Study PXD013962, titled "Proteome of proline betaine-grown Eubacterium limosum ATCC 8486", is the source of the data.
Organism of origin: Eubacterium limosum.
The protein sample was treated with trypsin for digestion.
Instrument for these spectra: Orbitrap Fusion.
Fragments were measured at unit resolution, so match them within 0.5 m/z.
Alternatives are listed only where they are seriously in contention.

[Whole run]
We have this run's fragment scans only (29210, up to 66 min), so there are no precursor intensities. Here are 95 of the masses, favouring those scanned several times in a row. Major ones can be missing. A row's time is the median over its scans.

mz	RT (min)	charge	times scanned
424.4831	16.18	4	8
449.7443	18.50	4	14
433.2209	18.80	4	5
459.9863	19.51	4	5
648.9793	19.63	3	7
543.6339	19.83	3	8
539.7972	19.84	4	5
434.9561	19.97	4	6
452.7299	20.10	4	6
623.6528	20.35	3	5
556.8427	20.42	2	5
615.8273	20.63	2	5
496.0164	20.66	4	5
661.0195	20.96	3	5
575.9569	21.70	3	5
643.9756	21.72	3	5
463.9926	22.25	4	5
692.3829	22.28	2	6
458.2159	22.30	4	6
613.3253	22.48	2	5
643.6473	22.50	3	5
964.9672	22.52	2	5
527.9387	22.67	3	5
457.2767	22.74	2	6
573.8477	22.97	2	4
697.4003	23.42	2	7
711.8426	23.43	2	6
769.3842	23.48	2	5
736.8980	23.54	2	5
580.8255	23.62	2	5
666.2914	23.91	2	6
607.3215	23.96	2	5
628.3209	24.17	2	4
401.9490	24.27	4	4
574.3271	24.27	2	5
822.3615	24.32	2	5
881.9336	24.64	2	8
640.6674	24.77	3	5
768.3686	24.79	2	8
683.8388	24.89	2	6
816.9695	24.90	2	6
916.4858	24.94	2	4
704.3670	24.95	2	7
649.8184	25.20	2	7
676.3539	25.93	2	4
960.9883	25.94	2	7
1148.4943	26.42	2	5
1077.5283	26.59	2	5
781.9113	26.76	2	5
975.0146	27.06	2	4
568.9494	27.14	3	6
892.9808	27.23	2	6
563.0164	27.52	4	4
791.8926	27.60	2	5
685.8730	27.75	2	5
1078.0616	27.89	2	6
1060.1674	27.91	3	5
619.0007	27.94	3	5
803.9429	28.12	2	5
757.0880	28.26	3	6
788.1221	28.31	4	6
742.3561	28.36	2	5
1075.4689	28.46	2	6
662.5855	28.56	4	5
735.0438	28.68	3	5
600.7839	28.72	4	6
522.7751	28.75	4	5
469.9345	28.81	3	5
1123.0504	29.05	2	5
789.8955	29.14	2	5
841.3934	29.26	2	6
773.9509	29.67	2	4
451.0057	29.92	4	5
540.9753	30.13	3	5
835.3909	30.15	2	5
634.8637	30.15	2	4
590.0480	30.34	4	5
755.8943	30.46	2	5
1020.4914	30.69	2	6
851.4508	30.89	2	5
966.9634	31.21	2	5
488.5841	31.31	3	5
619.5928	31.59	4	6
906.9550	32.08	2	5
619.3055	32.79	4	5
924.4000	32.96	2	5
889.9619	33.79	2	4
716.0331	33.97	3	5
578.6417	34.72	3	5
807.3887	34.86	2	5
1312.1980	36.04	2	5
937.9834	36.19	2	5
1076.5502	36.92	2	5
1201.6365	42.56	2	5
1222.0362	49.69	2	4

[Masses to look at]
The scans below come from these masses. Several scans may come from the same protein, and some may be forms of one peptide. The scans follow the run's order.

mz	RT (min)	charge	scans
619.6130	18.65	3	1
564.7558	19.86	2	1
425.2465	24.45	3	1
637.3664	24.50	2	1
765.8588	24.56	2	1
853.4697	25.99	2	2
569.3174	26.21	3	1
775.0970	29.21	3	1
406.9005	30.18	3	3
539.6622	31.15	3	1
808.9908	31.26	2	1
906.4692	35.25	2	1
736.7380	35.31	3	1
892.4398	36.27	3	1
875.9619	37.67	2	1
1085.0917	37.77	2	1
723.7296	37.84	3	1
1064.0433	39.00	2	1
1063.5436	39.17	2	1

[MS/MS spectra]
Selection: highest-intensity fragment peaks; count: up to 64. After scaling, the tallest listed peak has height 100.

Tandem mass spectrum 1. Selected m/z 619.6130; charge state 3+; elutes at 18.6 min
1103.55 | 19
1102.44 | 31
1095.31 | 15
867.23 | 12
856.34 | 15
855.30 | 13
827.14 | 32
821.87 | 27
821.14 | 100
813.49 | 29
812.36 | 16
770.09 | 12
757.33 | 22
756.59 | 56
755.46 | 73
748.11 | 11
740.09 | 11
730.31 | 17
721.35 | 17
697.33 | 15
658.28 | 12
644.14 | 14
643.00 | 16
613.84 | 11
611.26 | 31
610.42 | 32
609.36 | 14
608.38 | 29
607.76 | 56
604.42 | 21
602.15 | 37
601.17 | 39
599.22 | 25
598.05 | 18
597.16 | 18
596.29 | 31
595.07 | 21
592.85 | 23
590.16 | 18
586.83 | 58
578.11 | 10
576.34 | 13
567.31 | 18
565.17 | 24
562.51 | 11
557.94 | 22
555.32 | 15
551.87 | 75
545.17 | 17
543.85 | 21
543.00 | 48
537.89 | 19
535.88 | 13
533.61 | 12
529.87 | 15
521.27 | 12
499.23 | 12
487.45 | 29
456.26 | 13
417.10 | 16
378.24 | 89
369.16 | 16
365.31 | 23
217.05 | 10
Interpretation: SEQNNREDEPLKPDGE 0.99
From: Antiterminator (B2M23_13995, A0AAC9QVP4)
Interpreted peaks: {"y4": 417.10, "y5": 545.17, "y6": 658.28, "y7": 755.46, "y7^2+": 378.24, "y11^2+": 643.00, "y13^2+": 757.33, "y14^2+": 821.14, "b2": 217.05, "b6^2+": 365.31, "b8^2+": 487.45, "b9": 1102.44, "b14^2+": 827.14, "b15^2+": 855.30, "b9^2+ or b14^3+": 551.87, "precursor-18^3+": 613.84, "b9 M+1": 1103.55}

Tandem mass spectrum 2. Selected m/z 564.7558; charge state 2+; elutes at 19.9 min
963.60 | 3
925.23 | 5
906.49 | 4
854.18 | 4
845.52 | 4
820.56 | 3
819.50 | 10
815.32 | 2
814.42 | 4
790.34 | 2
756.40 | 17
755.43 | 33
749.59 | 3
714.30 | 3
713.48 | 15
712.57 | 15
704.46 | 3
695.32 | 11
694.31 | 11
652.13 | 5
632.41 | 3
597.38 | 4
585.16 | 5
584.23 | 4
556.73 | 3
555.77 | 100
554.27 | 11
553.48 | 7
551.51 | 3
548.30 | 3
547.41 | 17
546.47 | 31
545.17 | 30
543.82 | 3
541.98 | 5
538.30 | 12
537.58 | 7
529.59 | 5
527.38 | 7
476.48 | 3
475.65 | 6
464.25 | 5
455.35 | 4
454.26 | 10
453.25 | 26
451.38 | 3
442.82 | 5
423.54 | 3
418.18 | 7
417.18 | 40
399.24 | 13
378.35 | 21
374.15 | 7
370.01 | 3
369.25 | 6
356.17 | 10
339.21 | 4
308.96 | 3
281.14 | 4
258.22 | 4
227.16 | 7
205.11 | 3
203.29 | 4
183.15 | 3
Compared with scan 1, the neutral mass is about 728.32 Da lighter. Recurring here: that scan's y4, y5, y7 and y7^2+. Shifted by that mass: that scan's b9 to 374.15 (b3 here).
Interpretation: EDEPLKPDGE 0.90
From: Antiterminator (B2M23_13995, A0AAC9QVP4)
Interpreted peaks: {"y2": 205.11, "y4": 417.18, "y5": 545.17, "y7": 755.43, "y7^2+": 378.35, "b3": 374.15, "b5": 584.23, "b6": 712.57, "y4-18": 399.24, "b2-18": 227.16, "b3-18": 356.17, "b4-18": 453.25, "b6-18": 694.31, "b6-17": 695.32, "b8-18": 906.49, "precursor-18^2+": 555.77, "y4 M+1": 418.18, "b4-18 M+1": 454.26, "y7 M+1": 756.40}

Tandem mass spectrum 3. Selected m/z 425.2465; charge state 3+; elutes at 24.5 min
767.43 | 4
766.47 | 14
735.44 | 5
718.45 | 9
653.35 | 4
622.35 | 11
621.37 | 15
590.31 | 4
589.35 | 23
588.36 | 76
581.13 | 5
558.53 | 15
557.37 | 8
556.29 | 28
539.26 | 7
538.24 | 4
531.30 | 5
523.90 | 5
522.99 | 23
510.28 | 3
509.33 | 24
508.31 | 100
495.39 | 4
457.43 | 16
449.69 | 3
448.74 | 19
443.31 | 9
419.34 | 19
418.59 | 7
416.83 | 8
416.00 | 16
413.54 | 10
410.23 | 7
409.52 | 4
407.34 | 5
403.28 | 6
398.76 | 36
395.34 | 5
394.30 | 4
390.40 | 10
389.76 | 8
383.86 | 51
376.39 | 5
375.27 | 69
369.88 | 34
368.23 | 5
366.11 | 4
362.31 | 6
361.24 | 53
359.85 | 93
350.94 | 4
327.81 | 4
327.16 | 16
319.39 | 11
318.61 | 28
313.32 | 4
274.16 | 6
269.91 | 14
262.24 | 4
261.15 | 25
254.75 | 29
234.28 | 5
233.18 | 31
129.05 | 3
Interpretation: LKENAPLFSVR 0.99
From: Glycerol dehydratase (B2M23_06155, A0AAC9QSM3)
Interpreted peaks: {"y2": 274.16, "y3": 361.24, "y4": 508.31, "y4^2+": 254.75, "y5": 621.37, "y6": 718.45, "y6^2+": 359.85, "y7^2+": 395.34, "b5": 556.29, "b6": 653.35, "b6^2+": 327.16, "b7": 766.47, "b7^2+": 383.86, "b8^2+": 457.43, "y8-18^2+": 443.31, "b5-17": 539.26, "b5-18^2+": 269.91, "b8-17^2+ or b8-18^2+": 448.74, "precursor-18^3+": 419.34, "y3 M+1": 362.31, "y4 M+1": 509.33, "b5 M+1": 557.37, "b7 M+1": 767.43}

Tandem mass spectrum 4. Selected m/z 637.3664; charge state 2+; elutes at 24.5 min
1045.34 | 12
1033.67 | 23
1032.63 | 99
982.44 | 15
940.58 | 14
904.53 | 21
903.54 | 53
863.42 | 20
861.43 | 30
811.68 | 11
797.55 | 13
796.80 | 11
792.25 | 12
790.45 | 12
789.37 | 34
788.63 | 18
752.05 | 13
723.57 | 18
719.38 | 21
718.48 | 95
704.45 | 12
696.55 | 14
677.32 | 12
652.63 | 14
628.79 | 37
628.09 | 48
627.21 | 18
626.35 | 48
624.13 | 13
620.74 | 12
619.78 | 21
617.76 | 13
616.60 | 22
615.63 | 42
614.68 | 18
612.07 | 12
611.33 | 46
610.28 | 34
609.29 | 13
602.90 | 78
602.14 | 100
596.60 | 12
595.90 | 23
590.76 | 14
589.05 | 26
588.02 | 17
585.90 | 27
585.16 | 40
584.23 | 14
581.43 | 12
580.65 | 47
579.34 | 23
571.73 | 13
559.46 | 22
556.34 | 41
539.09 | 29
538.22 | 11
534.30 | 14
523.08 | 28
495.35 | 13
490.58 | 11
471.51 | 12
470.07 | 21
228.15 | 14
Interpretation: LKENAPLFSVR 0.99
From: Glycerol dehydratase (B2M23_06155, A0AAC9QSM3)
Interpreted peaks: {"y6": 718.48, "y7": 789.37, "y8": 903.54, "y9": 1032.63, "b5": 556.34, "precursor-18^2+": 628.09, "y6 M+1": 719.38, "y7 M+1": 790.45, "y8 M+1": 904.53, "y9 M+1": 1033.67}

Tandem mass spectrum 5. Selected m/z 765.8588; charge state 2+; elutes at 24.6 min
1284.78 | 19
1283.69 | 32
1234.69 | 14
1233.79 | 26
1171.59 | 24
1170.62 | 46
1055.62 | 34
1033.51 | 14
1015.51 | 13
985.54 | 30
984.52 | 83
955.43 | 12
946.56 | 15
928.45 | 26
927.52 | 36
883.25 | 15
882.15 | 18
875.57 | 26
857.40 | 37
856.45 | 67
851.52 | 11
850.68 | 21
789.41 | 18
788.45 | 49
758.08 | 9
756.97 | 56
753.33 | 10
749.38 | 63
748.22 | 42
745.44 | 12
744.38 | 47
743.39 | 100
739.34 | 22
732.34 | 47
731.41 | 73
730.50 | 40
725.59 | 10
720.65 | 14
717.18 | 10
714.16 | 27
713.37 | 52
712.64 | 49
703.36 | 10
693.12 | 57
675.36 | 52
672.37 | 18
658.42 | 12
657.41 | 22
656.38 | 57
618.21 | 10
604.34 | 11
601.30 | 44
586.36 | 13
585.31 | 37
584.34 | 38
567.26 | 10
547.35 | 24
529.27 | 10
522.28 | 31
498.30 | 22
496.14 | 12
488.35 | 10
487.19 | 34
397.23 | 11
Interpretation: SC[Carbamidomethyl]IDAGAISASTSYK 0.99
From: Antiterminator (B2M23_13995, A0AAC9QVP4)
Interpreted peaks: {"y3": 397.23, "y4": 498.30, "y6": 656.38, "y7": 743.39, "y8": 856.45, "y9": 927.52, "y10": 984.52, "y11": 1055.62, "y12": 1170.62, "y13": 1283.69, "b5": 547.35, "b6": 604.34, "b7": 675.36, "b8": 788.45, "b9": 875.57, "b10": 946.56, "b11": 1033.51, "b5-18": 529.27, "b11-18": 1015.51, "precursor-18^2+": 756.97, "y6 M+1": 657.41, "y7 M+1": 744.38, "b8 M+1": 789.41, "y8 M+1": 857.40, "y10 M+1": 985.54, "y12 M+1": 1171.59, "y13 M+1": 1284.78}

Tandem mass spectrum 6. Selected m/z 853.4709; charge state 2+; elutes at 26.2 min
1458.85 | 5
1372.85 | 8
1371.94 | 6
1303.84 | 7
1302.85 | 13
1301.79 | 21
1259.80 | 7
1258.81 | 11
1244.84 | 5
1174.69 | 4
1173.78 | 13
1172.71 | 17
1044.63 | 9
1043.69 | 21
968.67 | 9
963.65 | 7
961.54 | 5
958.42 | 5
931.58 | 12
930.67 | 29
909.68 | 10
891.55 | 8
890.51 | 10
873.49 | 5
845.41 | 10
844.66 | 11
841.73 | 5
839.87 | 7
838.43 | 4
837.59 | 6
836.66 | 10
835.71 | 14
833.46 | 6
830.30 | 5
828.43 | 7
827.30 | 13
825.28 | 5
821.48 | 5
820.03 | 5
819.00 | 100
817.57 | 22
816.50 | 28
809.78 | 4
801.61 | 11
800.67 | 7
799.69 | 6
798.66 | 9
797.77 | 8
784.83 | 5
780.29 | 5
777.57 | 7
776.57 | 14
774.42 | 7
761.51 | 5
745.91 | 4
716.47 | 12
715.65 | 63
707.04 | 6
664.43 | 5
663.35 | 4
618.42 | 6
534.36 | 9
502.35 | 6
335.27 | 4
Interpretation: YLKEEINPTGIISTK 0.99
From: Antiterminator (B2M23_13995, A0AAC9QVP4)
Interpreted peaks: {"y3": 335.27, "y6": 618.42, "y8": 816.50, "y9": 930.67, "y10": 1043.69, "y11": 1172.71, "y12": 1301.79, "y13^2+": 715.65, "b4": 534.36, "b5": 663.35, "b6": 776.57, "b7": 890.51, "b11": 1258.81, "b12": 1371.94, "b13": 1458.85, "b7-17": 873.49, "precursor-18^2+": 844.66, "b6 M+1": 777.57, "y9 M+1": 931.58, "y10 M+1": 1044.63, "y11 M+1": 1173.78, "b11 M+1": 1259.80, "y12 M+1": 1302.85}

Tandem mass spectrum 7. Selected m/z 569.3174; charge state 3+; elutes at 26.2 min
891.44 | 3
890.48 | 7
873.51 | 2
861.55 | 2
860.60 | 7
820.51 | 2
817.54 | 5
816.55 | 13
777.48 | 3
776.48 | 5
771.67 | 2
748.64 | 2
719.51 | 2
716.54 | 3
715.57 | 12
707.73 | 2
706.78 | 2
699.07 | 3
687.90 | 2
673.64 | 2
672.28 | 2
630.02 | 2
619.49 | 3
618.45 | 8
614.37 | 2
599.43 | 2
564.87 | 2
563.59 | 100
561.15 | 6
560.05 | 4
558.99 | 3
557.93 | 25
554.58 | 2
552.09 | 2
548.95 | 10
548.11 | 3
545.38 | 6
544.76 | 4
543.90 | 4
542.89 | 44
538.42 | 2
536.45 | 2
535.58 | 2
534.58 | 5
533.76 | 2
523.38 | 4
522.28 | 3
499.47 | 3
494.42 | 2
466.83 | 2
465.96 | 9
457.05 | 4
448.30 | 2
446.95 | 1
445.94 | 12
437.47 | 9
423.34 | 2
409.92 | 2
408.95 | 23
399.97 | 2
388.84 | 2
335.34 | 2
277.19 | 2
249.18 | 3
The same neutral mass as scan 6, at another charge and at about the same time. Shared peaks include scan 6's b6, b7, y6, y8 and y13^2+.
Interpretation: YLKEEINPTGIISTK 0.99
From: Antiterminator (B2M23_13995, A0AAC9QVP4)
Interpreted peaks: {"y4": 448.30, "y6": 618.45, "y7": 719.51, "y8": 816.55, "y8^2+": 408.95, "y9^2+": 465.96, "y13^2+": 715.57, "b2": 277.19, "b6": 776.48, "b7": 890.48, "b7^2+": 445.94, "a2": 249.18, "precursor-18^3+": 563.59, "y6 M+1": 619.49, "b6 M+1": 777.48, "y8 M+1": 817.54, "b7 M+1": 891.44}

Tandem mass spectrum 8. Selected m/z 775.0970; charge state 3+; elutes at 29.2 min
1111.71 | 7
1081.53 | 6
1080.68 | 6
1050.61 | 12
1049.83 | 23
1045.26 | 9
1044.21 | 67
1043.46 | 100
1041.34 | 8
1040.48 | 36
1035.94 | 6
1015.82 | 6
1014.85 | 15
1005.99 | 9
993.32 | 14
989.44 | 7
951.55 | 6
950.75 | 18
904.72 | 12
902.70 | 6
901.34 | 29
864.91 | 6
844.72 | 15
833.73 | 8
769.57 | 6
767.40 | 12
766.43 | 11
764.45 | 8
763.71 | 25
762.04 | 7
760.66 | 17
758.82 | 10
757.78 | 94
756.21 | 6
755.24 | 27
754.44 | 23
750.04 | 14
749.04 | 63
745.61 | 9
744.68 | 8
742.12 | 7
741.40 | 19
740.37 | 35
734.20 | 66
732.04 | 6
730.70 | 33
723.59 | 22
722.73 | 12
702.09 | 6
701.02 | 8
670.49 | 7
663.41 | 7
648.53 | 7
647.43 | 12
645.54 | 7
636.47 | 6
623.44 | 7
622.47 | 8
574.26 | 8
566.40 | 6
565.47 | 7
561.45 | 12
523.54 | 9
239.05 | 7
Interpretation: THGGAVLNNTDILLEKPLYVR 0.99
From: DeoR/GlpR family DNA-binding transcription regulator (B2M23_10625, A0AAC9QUD5)
Interpreted peaks: {"y5": 647.43, "y7": 904.72, "y10^2+": 622.47, "y12^2+": 730.70, "y14^2+": 844.72, "y15^2+": 901.34, "y16^2+": 950.75, "y18^2+": 1014.85, "y19^2+": 1043.46, "y20^2+": 1111.71, "b2": 239.05, "b7": 636.47, "b11": 1080.68}

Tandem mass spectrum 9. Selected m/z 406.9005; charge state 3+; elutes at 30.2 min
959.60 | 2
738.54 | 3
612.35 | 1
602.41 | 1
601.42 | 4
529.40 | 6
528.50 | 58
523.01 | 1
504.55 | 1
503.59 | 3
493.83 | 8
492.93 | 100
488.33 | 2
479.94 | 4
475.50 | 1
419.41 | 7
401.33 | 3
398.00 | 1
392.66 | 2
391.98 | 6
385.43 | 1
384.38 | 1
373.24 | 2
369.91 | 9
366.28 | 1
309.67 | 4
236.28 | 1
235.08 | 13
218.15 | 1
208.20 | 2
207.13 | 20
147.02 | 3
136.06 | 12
Interpretation: YAFVHLDLIK 0.99
From: Antiterminator (B2M23_13995, A0AAC9QVP4)
Interpreted peaks: {"y1": 147.02, "y5": 601.42, "y6": 738.54, "y6^2+": 369.91, "y7^2+": 419.41, "y8^2+": 492.93, "y9^2+": 528.50, "b2": 235.08, "b5^2+": 309.67, "b8": 959.60, "a2": 207.13, "immonium Y": 136.06, "y5 M+1": 602.41}

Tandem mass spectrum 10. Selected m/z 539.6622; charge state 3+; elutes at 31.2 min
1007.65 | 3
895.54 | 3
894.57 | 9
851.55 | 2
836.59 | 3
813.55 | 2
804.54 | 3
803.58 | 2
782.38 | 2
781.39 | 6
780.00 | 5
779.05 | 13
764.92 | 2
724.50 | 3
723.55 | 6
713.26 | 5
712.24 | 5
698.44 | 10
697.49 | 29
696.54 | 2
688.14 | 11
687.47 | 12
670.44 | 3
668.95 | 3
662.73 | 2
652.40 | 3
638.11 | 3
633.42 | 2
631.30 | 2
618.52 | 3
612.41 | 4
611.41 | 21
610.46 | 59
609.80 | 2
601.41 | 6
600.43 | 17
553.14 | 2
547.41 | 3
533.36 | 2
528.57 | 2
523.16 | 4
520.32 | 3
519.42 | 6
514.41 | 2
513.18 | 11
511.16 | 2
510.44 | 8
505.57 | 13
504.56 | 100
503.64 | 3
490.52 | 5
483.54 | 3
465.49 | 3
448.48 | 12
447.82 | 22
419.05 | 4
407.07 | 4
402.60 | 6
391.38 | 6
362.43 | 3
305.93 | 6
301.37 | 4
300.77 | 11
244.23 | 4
Interpretation: IRPDAVEILPGLVPK 0.99
From: Antiterminator (B2M23_13995, A0AAC9QVP4)
Interpreted peaks: {"y2": 244.23, "y6": 610.46, "y7": 723.55, "y7^2+": 362.43, "y8": 836.59, "y9^2+": 483.54, "b6": 652.40, "b7": 781.39, "b7^2+": 391.38, "b8": 894.57, "b8^2+": 447.82, "b9": 1007.65, "b9^2+": 504.56, "b12^2+": 638.11, "b13^2+": 687.47, "y6 M+1": 611.41, "y7 M+1": 724.50, "b7 M+1": 782.38, "b8 M+1": 895.54}

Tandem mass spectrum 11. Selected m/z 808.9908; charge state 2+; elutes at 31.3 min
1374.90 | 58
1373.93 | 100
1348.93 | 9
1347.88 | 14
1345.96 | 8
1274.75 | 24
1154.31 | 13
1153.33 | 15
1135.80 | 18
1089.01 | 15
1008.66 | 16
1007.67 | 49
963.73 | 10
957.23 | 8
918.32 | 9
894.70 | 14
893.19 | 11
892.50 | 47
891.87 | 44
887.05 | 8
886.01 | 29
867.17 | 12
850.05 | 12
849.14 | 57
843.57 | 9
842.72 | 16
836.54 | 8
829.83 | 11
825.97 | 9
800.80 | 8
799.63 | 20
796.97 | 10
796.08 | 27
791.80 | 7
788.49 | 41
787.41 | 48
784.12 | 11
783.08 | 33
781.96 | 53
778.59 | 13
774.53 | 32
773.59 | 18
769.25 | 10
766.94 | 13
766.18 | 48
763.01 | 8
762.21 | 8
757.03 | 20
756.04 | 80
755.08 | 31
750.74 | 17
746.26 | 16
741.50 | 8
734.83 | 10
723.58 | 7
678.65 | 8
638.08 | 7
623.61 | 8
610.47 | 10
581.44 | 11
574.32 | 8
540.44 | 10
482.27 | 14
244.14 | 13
The same neutral mass as scan 10, in a different charge state and at about the same time. The peaks in common include scan 10's b8, b9, b12^2+, y2, y6, y7 and y8.
Interpretation: IRPDAVEILPGLVPK 0.99
From: Antiterminator (B2M23_13995, A0AAC9QVP4)
Interpreted peaks: {"y2": 244.14, "y6": 610.47, "y7": 723.58, "y8": 836.54, "y11": 1135.80, "y13": 1347.88, "b4": 482.27, "b8": 894.70, "b9": 1007.67, "b11^2+": 581.44, "b12": 1274.75, "b12^2+": 638.08, "b13": 1373.93, "b9 M+1": 1008.66, "y13 M+1": 1348.93, "b13 M+1": 1374.90}

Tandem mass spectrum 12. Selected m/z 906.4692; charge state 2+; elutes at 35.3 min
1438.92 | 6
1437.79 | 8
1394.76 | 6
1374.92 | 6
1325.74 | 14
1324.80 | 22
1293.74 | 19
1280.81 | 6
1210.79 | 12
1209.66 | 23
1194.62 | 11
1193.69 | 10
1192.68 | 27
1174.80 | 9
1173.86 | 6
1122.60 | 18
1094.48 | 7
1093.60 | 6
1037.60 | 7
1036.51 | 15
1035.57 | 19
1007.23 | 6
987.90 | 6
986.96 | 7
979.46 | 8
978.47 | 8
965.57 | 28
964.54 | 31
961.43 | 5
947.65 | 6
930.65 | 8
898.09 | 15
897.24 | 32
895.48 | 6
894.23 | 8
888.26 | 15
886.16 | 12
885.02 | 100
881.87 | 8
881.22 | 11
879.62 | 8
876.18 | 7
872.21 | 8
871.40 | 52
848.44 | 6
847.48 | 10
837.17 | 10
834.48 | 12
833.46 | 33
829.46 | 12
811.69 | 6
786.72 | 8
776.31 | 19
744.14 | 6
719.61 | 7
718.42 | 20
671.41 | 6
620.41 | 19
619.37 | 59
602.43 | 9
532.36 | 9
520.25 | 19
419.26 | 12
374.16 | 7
Interpretation: LFLLDSSAMDVSINSAK isolated at M+1 0.99
From: Antiterminator (B2M23_13995, A0AAC9QVP4)
Interpreted peaks: {"y4": 419.26, "y5": 532.36, "y6": 619.37, "y7": 718.42, "y8": 833.46, "y9": 964.54, "y10": 1035.57, "y11": 1122.60, "y12": 1209.66, "y13": 1324.80, "y14": 1437.79, "b3": 374.16, "b5": 602.43, "b8": 847.48, "b9": 978.47, "b10": 1093.60, "b11": 1192.68, "b6-18": 671.41, "b8-18": 829.46, "precursor-18^2+": 897.24, "y6 M+1": 620.41, "y7 M+1": 719.61, "y8 M+1": 834.48, "b8 M+1": 848.44, "y10 M+1": 1036.51, "b11 M+1": 1193.69, "y12 M+1": 1210.79, "y13 M+1": 1325.74, "y14 M+1": 1438.92}

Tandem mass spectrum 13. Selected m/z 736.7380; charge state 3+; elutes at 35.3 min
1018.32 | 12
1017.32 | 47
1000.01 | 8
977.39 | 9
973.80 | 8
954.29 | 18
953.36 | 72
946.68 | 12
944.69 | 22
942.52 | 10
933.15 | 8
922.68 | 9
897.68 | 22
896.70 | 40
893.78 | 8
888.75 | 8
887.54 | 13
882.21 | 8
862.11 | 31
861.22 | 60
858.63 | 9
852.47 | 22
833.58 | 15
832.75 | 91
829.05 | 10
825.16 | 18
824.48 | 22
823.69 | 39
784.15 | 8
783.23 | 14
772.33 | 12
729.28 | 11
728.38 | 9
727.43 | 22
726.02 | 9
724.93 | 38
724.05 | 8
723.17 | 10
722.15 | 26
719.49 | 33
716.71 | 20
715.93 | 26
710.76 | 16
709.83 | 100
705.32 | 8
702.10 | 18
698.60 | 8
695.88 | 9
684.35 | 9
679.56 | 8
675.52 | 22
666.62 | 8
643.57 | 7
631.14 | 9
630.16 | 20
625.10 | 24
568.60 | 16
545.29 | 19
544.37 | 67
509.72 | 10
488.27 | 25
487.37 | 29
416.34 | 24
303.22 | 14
Interpretation: C[Carbamidomethyl]HPSIIGISAVLTNTVGAIQR isolated at M+1 0.99
From: Methionine synthase (metH_14, A0A6N3C6M0)
Interpreted peaks: {"y2": 303.22, "y3": 416.34, "y4": 487.37, "y5": 544.37, "y6": 643.57, "y8": 858.63, "y14^2+": 722.15, "b11^2+": 568.60, "b12^2+": 625.10, "b13^2+": 675.52, "b15^2+": 783.23, "b16^2+": 832.75, "b17^2+": 861.22, "b18^2+": 896.70, "b19^2+": 953.36, "b20^2+": 1017.32, "y7-17": 727.43, "y9-17": 942.52, "b13-18^2+": 666.62, "b16-18^2+": 823.69, "y5 M+1": 545.29, "y7-17 M+1": 728.38}

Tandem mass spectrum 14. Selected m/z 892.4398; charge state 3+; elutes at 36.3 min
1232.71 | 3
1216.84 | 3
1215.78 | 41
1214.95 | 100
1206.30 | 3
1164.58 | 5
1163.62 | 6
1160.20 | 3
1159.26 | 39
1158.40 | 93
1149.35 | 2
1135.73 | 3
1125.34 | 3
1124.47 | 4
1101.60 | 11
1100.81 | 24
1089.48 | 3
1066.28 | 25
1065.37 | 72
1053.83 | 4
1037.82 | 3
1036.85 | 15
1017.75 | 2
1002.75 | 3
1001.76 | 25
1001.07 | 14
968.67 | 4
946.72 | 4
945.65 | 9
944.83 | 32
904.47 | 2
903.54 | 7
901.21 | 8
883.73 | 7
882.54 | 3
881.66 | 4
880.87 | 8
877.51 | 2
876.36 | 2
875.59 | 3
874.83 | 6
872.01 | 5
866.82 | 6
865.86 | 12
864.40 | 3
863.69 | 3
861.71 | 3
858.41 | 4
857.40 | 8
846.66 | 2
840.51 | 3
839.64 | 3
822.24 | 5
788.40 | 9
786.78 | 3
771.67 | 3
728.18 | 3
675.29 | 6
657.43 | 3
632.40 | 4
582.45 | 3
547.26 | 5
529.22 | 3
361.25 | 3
Relative to scan 5, the neutral mass is about 1144.59 Da heavier. Recurring here: scan 5's b5, b7 and b8.
Interpretation: SC[Carbamidomethyl]IDAGAISASTSYKPLWDAFSSIK 0.99
From: Antiterminator (B2M23_13995, A0AAC9QVP4)
Interpreted peaks: {"y10": 1163.62, "y15^2+": 865.86, "y16^2+": 901.21, "y17^2+": 944.83, "y18^2+": 1001.07, "y19^2+": 1036.85, "y20^2+": 1065.37, "y21^2+": 1100.81, "y22^2+": 1158.40, "y23^2+": 1214.95, "b3": 361.25, "b5": 547.26, "b7": 675.29, "b8": 788.40, "b5-18": 529.22, "b9-18": 857.40, "b9-18 M+1": 858.41, "y10 M+1": 1164.58}

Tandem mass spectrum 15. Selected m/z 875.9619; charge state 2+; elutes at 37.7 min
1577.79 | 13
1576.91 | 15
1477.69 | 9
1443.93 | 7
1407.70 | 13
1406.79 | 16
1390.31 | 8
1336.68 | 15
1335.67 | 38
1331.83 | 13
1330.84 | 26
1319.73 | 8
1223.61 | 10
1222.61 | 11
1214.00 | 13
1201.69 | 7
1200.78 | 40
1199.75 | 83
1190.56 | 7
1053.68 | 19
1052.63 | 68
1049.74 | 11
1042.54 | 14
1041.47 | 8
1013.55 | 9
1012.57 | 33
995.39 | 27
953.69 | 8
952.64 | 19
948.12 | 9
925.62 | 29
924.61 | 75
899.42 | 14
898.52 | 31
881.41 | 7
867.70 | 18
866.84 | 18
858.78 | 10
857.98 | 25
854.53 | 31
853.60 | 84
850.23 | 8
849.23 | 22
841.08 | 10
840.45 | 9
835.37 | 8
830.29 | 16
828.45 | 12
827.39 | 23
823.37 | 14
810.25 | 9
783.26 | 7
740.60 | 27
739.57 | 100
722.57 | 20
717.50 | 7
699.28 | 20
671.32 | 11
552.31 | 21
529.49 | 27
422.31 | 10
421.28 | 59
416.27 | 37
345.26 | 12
Interpretation: C[Carbamidomethyl]FLMFQANPIIAAVR 0.99
From: Antiterminator (B2M23_13995, A0AAC9QVP4)
Interpreted peaks: {"y3": 345.26, "y4": 416.27, "y5": 529.49, "y7": 739.57, "y8": 853.60, "y9": 924.61, "y10": 1052.63, "y11": 1199.75, "y12": 1330.84, "y13": 1443.93, "b3": 421.28, "b4": 552.31, "b5": 699.28, "b6": 827.39, "b7": 898.52, "b8": 1012.57, "b10": 1222.61, "b11": 1335.67, "b12": 1406.79, "b13": 1477.69, "b14": 1576.91, "b6-17": 810.25, "b7-17": 881.41, "b8-17": 995.39, "a5": 671.32, "y13^2+ or y7-17": 722.57, "precursor-18^2+": 866.84, "b3 M+1": 422.31, "y7 M+1": 740.60, "b6 M+1": 828.45, "y8 M+1": 854.53, "b7 M+1": 899.42, "y9 M+1": 925.62, "b8 M+1": 1013.55, "y10 M+1": 1053.68, "y11 M+1": 1200.78, "b10 M+1": 1223.61, "y12 M+1": 1331.83, "b11 M+1": 1336.68, "b12 M+1": 1407.70, "b14 M+1": 1577.79}

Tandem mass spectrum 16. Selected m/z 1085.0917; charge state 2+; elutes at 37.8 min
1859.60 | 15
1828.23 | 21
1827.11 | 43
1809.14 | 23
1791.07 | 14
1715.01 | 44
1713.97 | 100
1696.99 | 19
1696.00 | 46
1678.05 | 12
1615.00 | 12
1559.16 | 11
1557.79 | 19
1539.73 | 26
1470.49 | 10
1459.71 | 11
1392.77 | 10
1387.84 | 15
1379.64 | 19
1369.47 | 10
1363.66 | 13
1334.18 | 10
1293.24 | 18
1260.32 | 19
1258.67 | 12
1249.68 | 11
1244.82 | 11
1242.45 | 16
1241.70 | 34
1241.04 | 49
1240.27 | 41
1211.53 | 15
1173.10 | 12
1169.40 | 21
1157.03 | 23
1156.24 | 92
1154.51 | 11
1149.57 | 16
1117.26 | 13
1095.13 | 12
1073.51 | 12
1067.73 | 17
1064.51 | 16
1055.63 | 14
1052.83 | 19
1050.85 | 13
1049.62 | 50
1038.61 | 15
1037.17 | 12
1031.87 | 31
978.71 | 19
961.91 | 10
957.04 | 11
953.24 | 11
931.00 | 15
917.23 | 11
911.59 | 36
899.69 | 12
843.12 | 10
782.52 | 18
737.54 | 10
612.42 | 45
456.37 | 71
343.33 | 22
Interpretation: ELTASTATVELAAEAVGVIPAR 0.90
From: EBSC protein (B2M23_16615, A0AAC9QWH2)
Interpreted peaks: {"y3": 343.33, "y4": 456.37, "y6": 612.42, "y8": 782.52, "y9": 911.59, "b13": 1258.67, "b14": 1387.84, "b16": 1557.79, "b17": 1615.00, "b18": 1713.97, "b19": 1827.11, "b18-18": 1696.00, "y19-17 or b19-18": 1809.14, "b18-18 M+1": 1696.99, "b18 M+1": 1715.01, "b19 M+1": 1828.23}

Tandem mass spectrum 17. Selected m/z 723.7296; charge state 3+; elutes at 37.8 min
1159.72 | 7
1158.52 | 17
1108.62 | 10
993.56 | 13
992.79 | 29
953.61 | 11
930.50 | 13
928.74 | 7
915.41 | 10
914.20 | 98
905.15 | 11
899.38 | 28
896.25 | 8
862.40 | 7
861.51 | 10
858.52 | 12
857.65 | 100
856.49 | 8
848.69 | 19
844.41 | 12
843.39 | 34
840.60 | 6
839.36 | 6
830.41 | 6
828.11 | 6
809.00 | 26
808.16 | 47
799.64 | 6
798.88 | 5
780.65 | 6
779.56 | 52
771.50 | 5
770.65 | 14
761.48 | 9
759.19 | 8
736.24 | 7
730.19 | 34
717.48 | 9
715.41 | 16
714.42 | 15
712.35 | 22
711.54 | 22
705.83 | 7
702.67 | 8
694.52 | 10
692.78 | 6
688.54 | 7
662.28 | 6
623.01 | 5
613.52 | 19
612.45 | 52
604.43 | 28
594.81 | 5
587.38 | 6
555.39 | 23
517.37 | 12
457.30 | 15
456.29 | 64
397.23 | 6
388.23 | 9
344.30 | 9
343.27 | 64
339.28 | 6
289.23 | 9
The same neutral mass as scan 16, at another charge and at about the same time. Recurring here: scan 16's y3, y4 and y6.
Interpretation: ELTASTATVELAAEAVGVIPAR 0.90
From: EBSC protein (B2M23_16615, A0AAC9QWH2)
Interpreted peaks: {"y3": 343.27, "y4": 456.29, "y5": 555.39, "y6": 612.45, "y7": 711.54, "b15^2+": 730.19, "b16^2+": 779.56, "b17^2+": 808.16, "b18^2+": 857.65, "b19^2+": 914.20, "b4-18": 397.23, "b9-18": 856.49, "b16-18^2+": 770.65, "b17-18^2+": 798.88, "b18-18^2+": 848.69, "b20-18^2+": 953.61, "b14^2+ or y7-17": 694.52, "y4 M+1": 457.30, "y6 M+1": 613.52}

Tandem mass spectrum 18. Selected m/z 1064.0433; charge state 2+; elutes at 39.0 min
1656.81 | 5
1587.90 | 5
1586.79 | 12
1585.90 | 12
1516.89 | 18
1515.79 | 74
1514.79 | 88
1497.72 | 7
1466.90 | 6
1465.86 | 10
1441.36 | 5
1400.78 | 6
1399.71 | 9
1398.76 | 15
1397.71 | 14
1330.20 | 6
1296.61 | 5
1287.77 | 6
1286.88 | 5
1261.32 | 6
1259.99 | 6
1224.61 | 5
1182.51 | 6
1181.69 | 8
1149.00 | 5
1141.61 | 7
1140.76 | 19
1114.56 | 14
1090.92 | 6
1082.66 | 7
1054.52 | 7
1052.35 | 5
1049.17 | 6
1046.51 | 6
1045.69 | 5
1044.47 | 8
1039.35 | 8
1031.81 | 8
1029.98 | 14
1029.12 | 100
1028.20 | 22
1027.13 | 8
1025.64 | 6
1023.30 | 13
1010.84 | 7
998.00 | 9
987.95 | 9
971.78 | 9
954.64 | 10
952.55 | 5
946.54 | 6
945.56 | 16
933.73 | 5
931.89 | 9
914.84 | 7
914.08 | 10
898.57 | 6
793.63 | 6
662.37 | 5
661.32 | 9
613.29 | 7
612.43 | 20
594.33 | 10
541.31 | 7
Interpretation: ALDLGAAPMEIVNAVNDGLDK isolated at M+1 0.99
From: Methionine synthase (metH_14, A0A6N3C6M0)
Interpreted peaks: {"y6": 661.32, "y9": 945.56, "y10": 1044.47, "y12": 1286.88, "y14": 1514.79, "y15": 1585.90, "y15^2+": 793.63, "y16": 1656.81, "y18^2+": 914.08, "y19^2+": 971.78, "y20^2+": 1028.20, "b6": 541.31, "b7": 612.43, "b11": 1082.66, "b12": 1181.69, "b15": 1465.86, "y11-17": 1140.76, "y14-17": 1497.72, "b7-18": 594.33, "b10-17": 952.55, "b7 M+1": 613.29, "y9 M+1": 946.54, "y11-17 M+1": 1141.61, "b12 M+1": 1182.51, "b15 M+1": 1466.90, "y14 M+1": 1515.79, "y15 M+1": 1586.79}

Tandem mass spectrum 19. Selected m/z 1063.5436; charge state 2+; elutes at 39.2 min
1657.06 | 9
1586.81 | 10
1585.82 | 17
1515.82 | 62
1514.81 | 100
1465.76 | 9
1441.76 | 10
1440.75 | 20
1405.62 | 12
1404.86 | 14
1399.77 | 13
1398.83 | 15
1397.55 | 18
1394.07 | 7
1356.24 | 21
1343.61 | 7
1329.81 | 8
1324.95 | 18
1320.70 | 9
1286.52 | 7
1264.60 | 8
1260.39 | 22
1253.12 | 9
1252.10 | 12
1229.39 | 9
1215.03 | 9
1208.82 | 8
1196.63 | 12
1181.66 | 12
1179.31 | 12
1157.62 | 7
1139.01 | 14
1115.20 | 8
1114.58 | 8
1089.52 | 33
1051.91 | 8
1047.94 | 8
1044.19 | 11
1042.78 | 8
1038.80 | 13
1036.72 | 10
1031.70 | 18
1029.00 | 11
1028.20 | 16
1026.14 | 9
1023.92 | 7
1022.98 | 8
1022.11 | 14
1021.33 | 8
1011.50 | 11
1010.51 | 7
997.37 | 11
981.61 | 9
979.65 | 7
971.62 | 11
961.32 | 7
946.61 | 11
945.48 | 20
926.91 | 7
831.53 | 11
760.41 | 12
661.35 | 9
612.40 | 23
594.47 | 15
Interpretation: ALDLGAAPMEIVNAVNDGLDK 0.99
From: Methionine synthase (metH_14, A0A6N3C6M0)
Interpreted peaks: {"y6": 661.35, "y7": 760.41, "y8": 831.53, "y9": 945.48, "y11": 1157.62, "y14": 1514.81, "y15": 1585.82, "y19^2+": 971.62, "y20^2+": 1028.20, "b7": 612.40, "b12": 1181.66, "b15": 1465.76, "y9 M+1": 946.61, "y14 M+1": 1515.82, "y15 M+1": 1586.81}

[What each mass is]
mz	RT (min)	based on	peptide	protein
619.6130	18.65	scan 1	SEQNNREDEPLKPDGE	Antiterminator (A0AAC9QVP4)
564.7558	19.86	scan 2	EDEPLKPDGE	Antiterminator (A0AAC9QVP4)
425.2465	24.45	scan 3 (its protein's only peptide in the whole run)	LKENAPLFSVR	Glycerol dehydratase (A0AAC9QSM3) (rests on one peptide)
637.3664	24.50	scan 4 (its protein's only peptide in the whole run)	LKENAPLFSVR	Glycerol dehydratase (A0AAC9QSM3) (rests on one peptide)
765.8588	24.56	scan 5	SC[Carbamidomethyl]IDAGAISASTSYK	Antiterminator (A0AAC9QVP4)
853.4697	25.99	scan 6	YLKEEINPTGIISTK	Antiterminator (A0AAC9QVP4)
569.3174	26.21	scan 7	YLKEEINPTGIISTK	Antiterminator (A0AAC9QVP4)
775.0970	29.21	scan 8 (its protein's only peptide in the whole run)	THGGAVLNNTDILLEKPLYVR	DeoR/GlpR family DNA-binding transcription regulator (A0AAC9QUD5) (rests on one peptide)
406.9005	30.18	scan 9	YAFVHLDLIK	Antiterminator (A0AAC9QVP4)
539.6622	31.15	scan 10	IRPDAVEILPGLVPK	Antiterminator (A0AAC9QVP4)
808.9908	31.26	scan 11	IRPDAVEILPGLVPK	Antiterminator (A0AAC9QVP4)
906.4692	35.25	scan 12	LFLLDSSAMDVSINSAK isolated at M+1	Antiterminator (A0AAC9QVP4)
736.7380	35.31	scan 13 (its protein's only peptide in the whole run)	C[Carbamidomethyl]HPSIIGISAVLTNTVGAIQR isolated at M+1	Methionine synthase (A0A6N3C6M0) (rests on one peptide)
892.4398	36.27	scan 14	SC[Carbamidomethyl]IDAGAISASTSYKPLWDAFSSIK	Antiterminator (A0AAC9QVP4)
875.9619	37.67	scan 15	C[Carbamidomethyl]FLMFQANPIIAAVR	Antiterminator (A0AAC9QVP4)
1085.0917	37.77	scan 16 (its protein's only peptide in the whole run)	ELTASTATVELAAEAVGVIPAR	EBSC protein (A0AAC9QWH2) (rests on one peptide)
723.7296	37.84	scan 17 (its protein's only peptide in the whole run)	ELTASTATVELAAEAVGVIPAR	EBSC protein (A0AAC9QWH2) (rests on one peptide)
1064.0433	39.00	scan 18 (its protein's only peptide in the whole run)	ALDLGAAPMEIVNAVNDGLDK isolated at M+1	Methionine synthase (A0A6N3C6M0) (rests on one peptide)
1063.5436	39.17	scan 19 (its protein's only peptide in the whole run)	ALDLGAAPMEIVNAVNDGLDK	Methionine synthase (A0A6N3C6M0) (rests on one peptide)

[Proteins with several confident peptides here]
- Scans 1, 2, 5, 6, 7, 9, 10, 11, 12, 14 and 15: 9 peptides of Antiterminator (B2M23_13995, A0AAC9QVP4). These scans cover residues 6-20, 59-68, 79-93, 111-127, 129-143 and 170-210 of its 210 residues.
- Scans 13, 18 and 19: 2 peptides of Methionine synthase (metH_14, A0A6N3C6M0). These scans cover residues 25-45 and 138-158 of its 222 residues.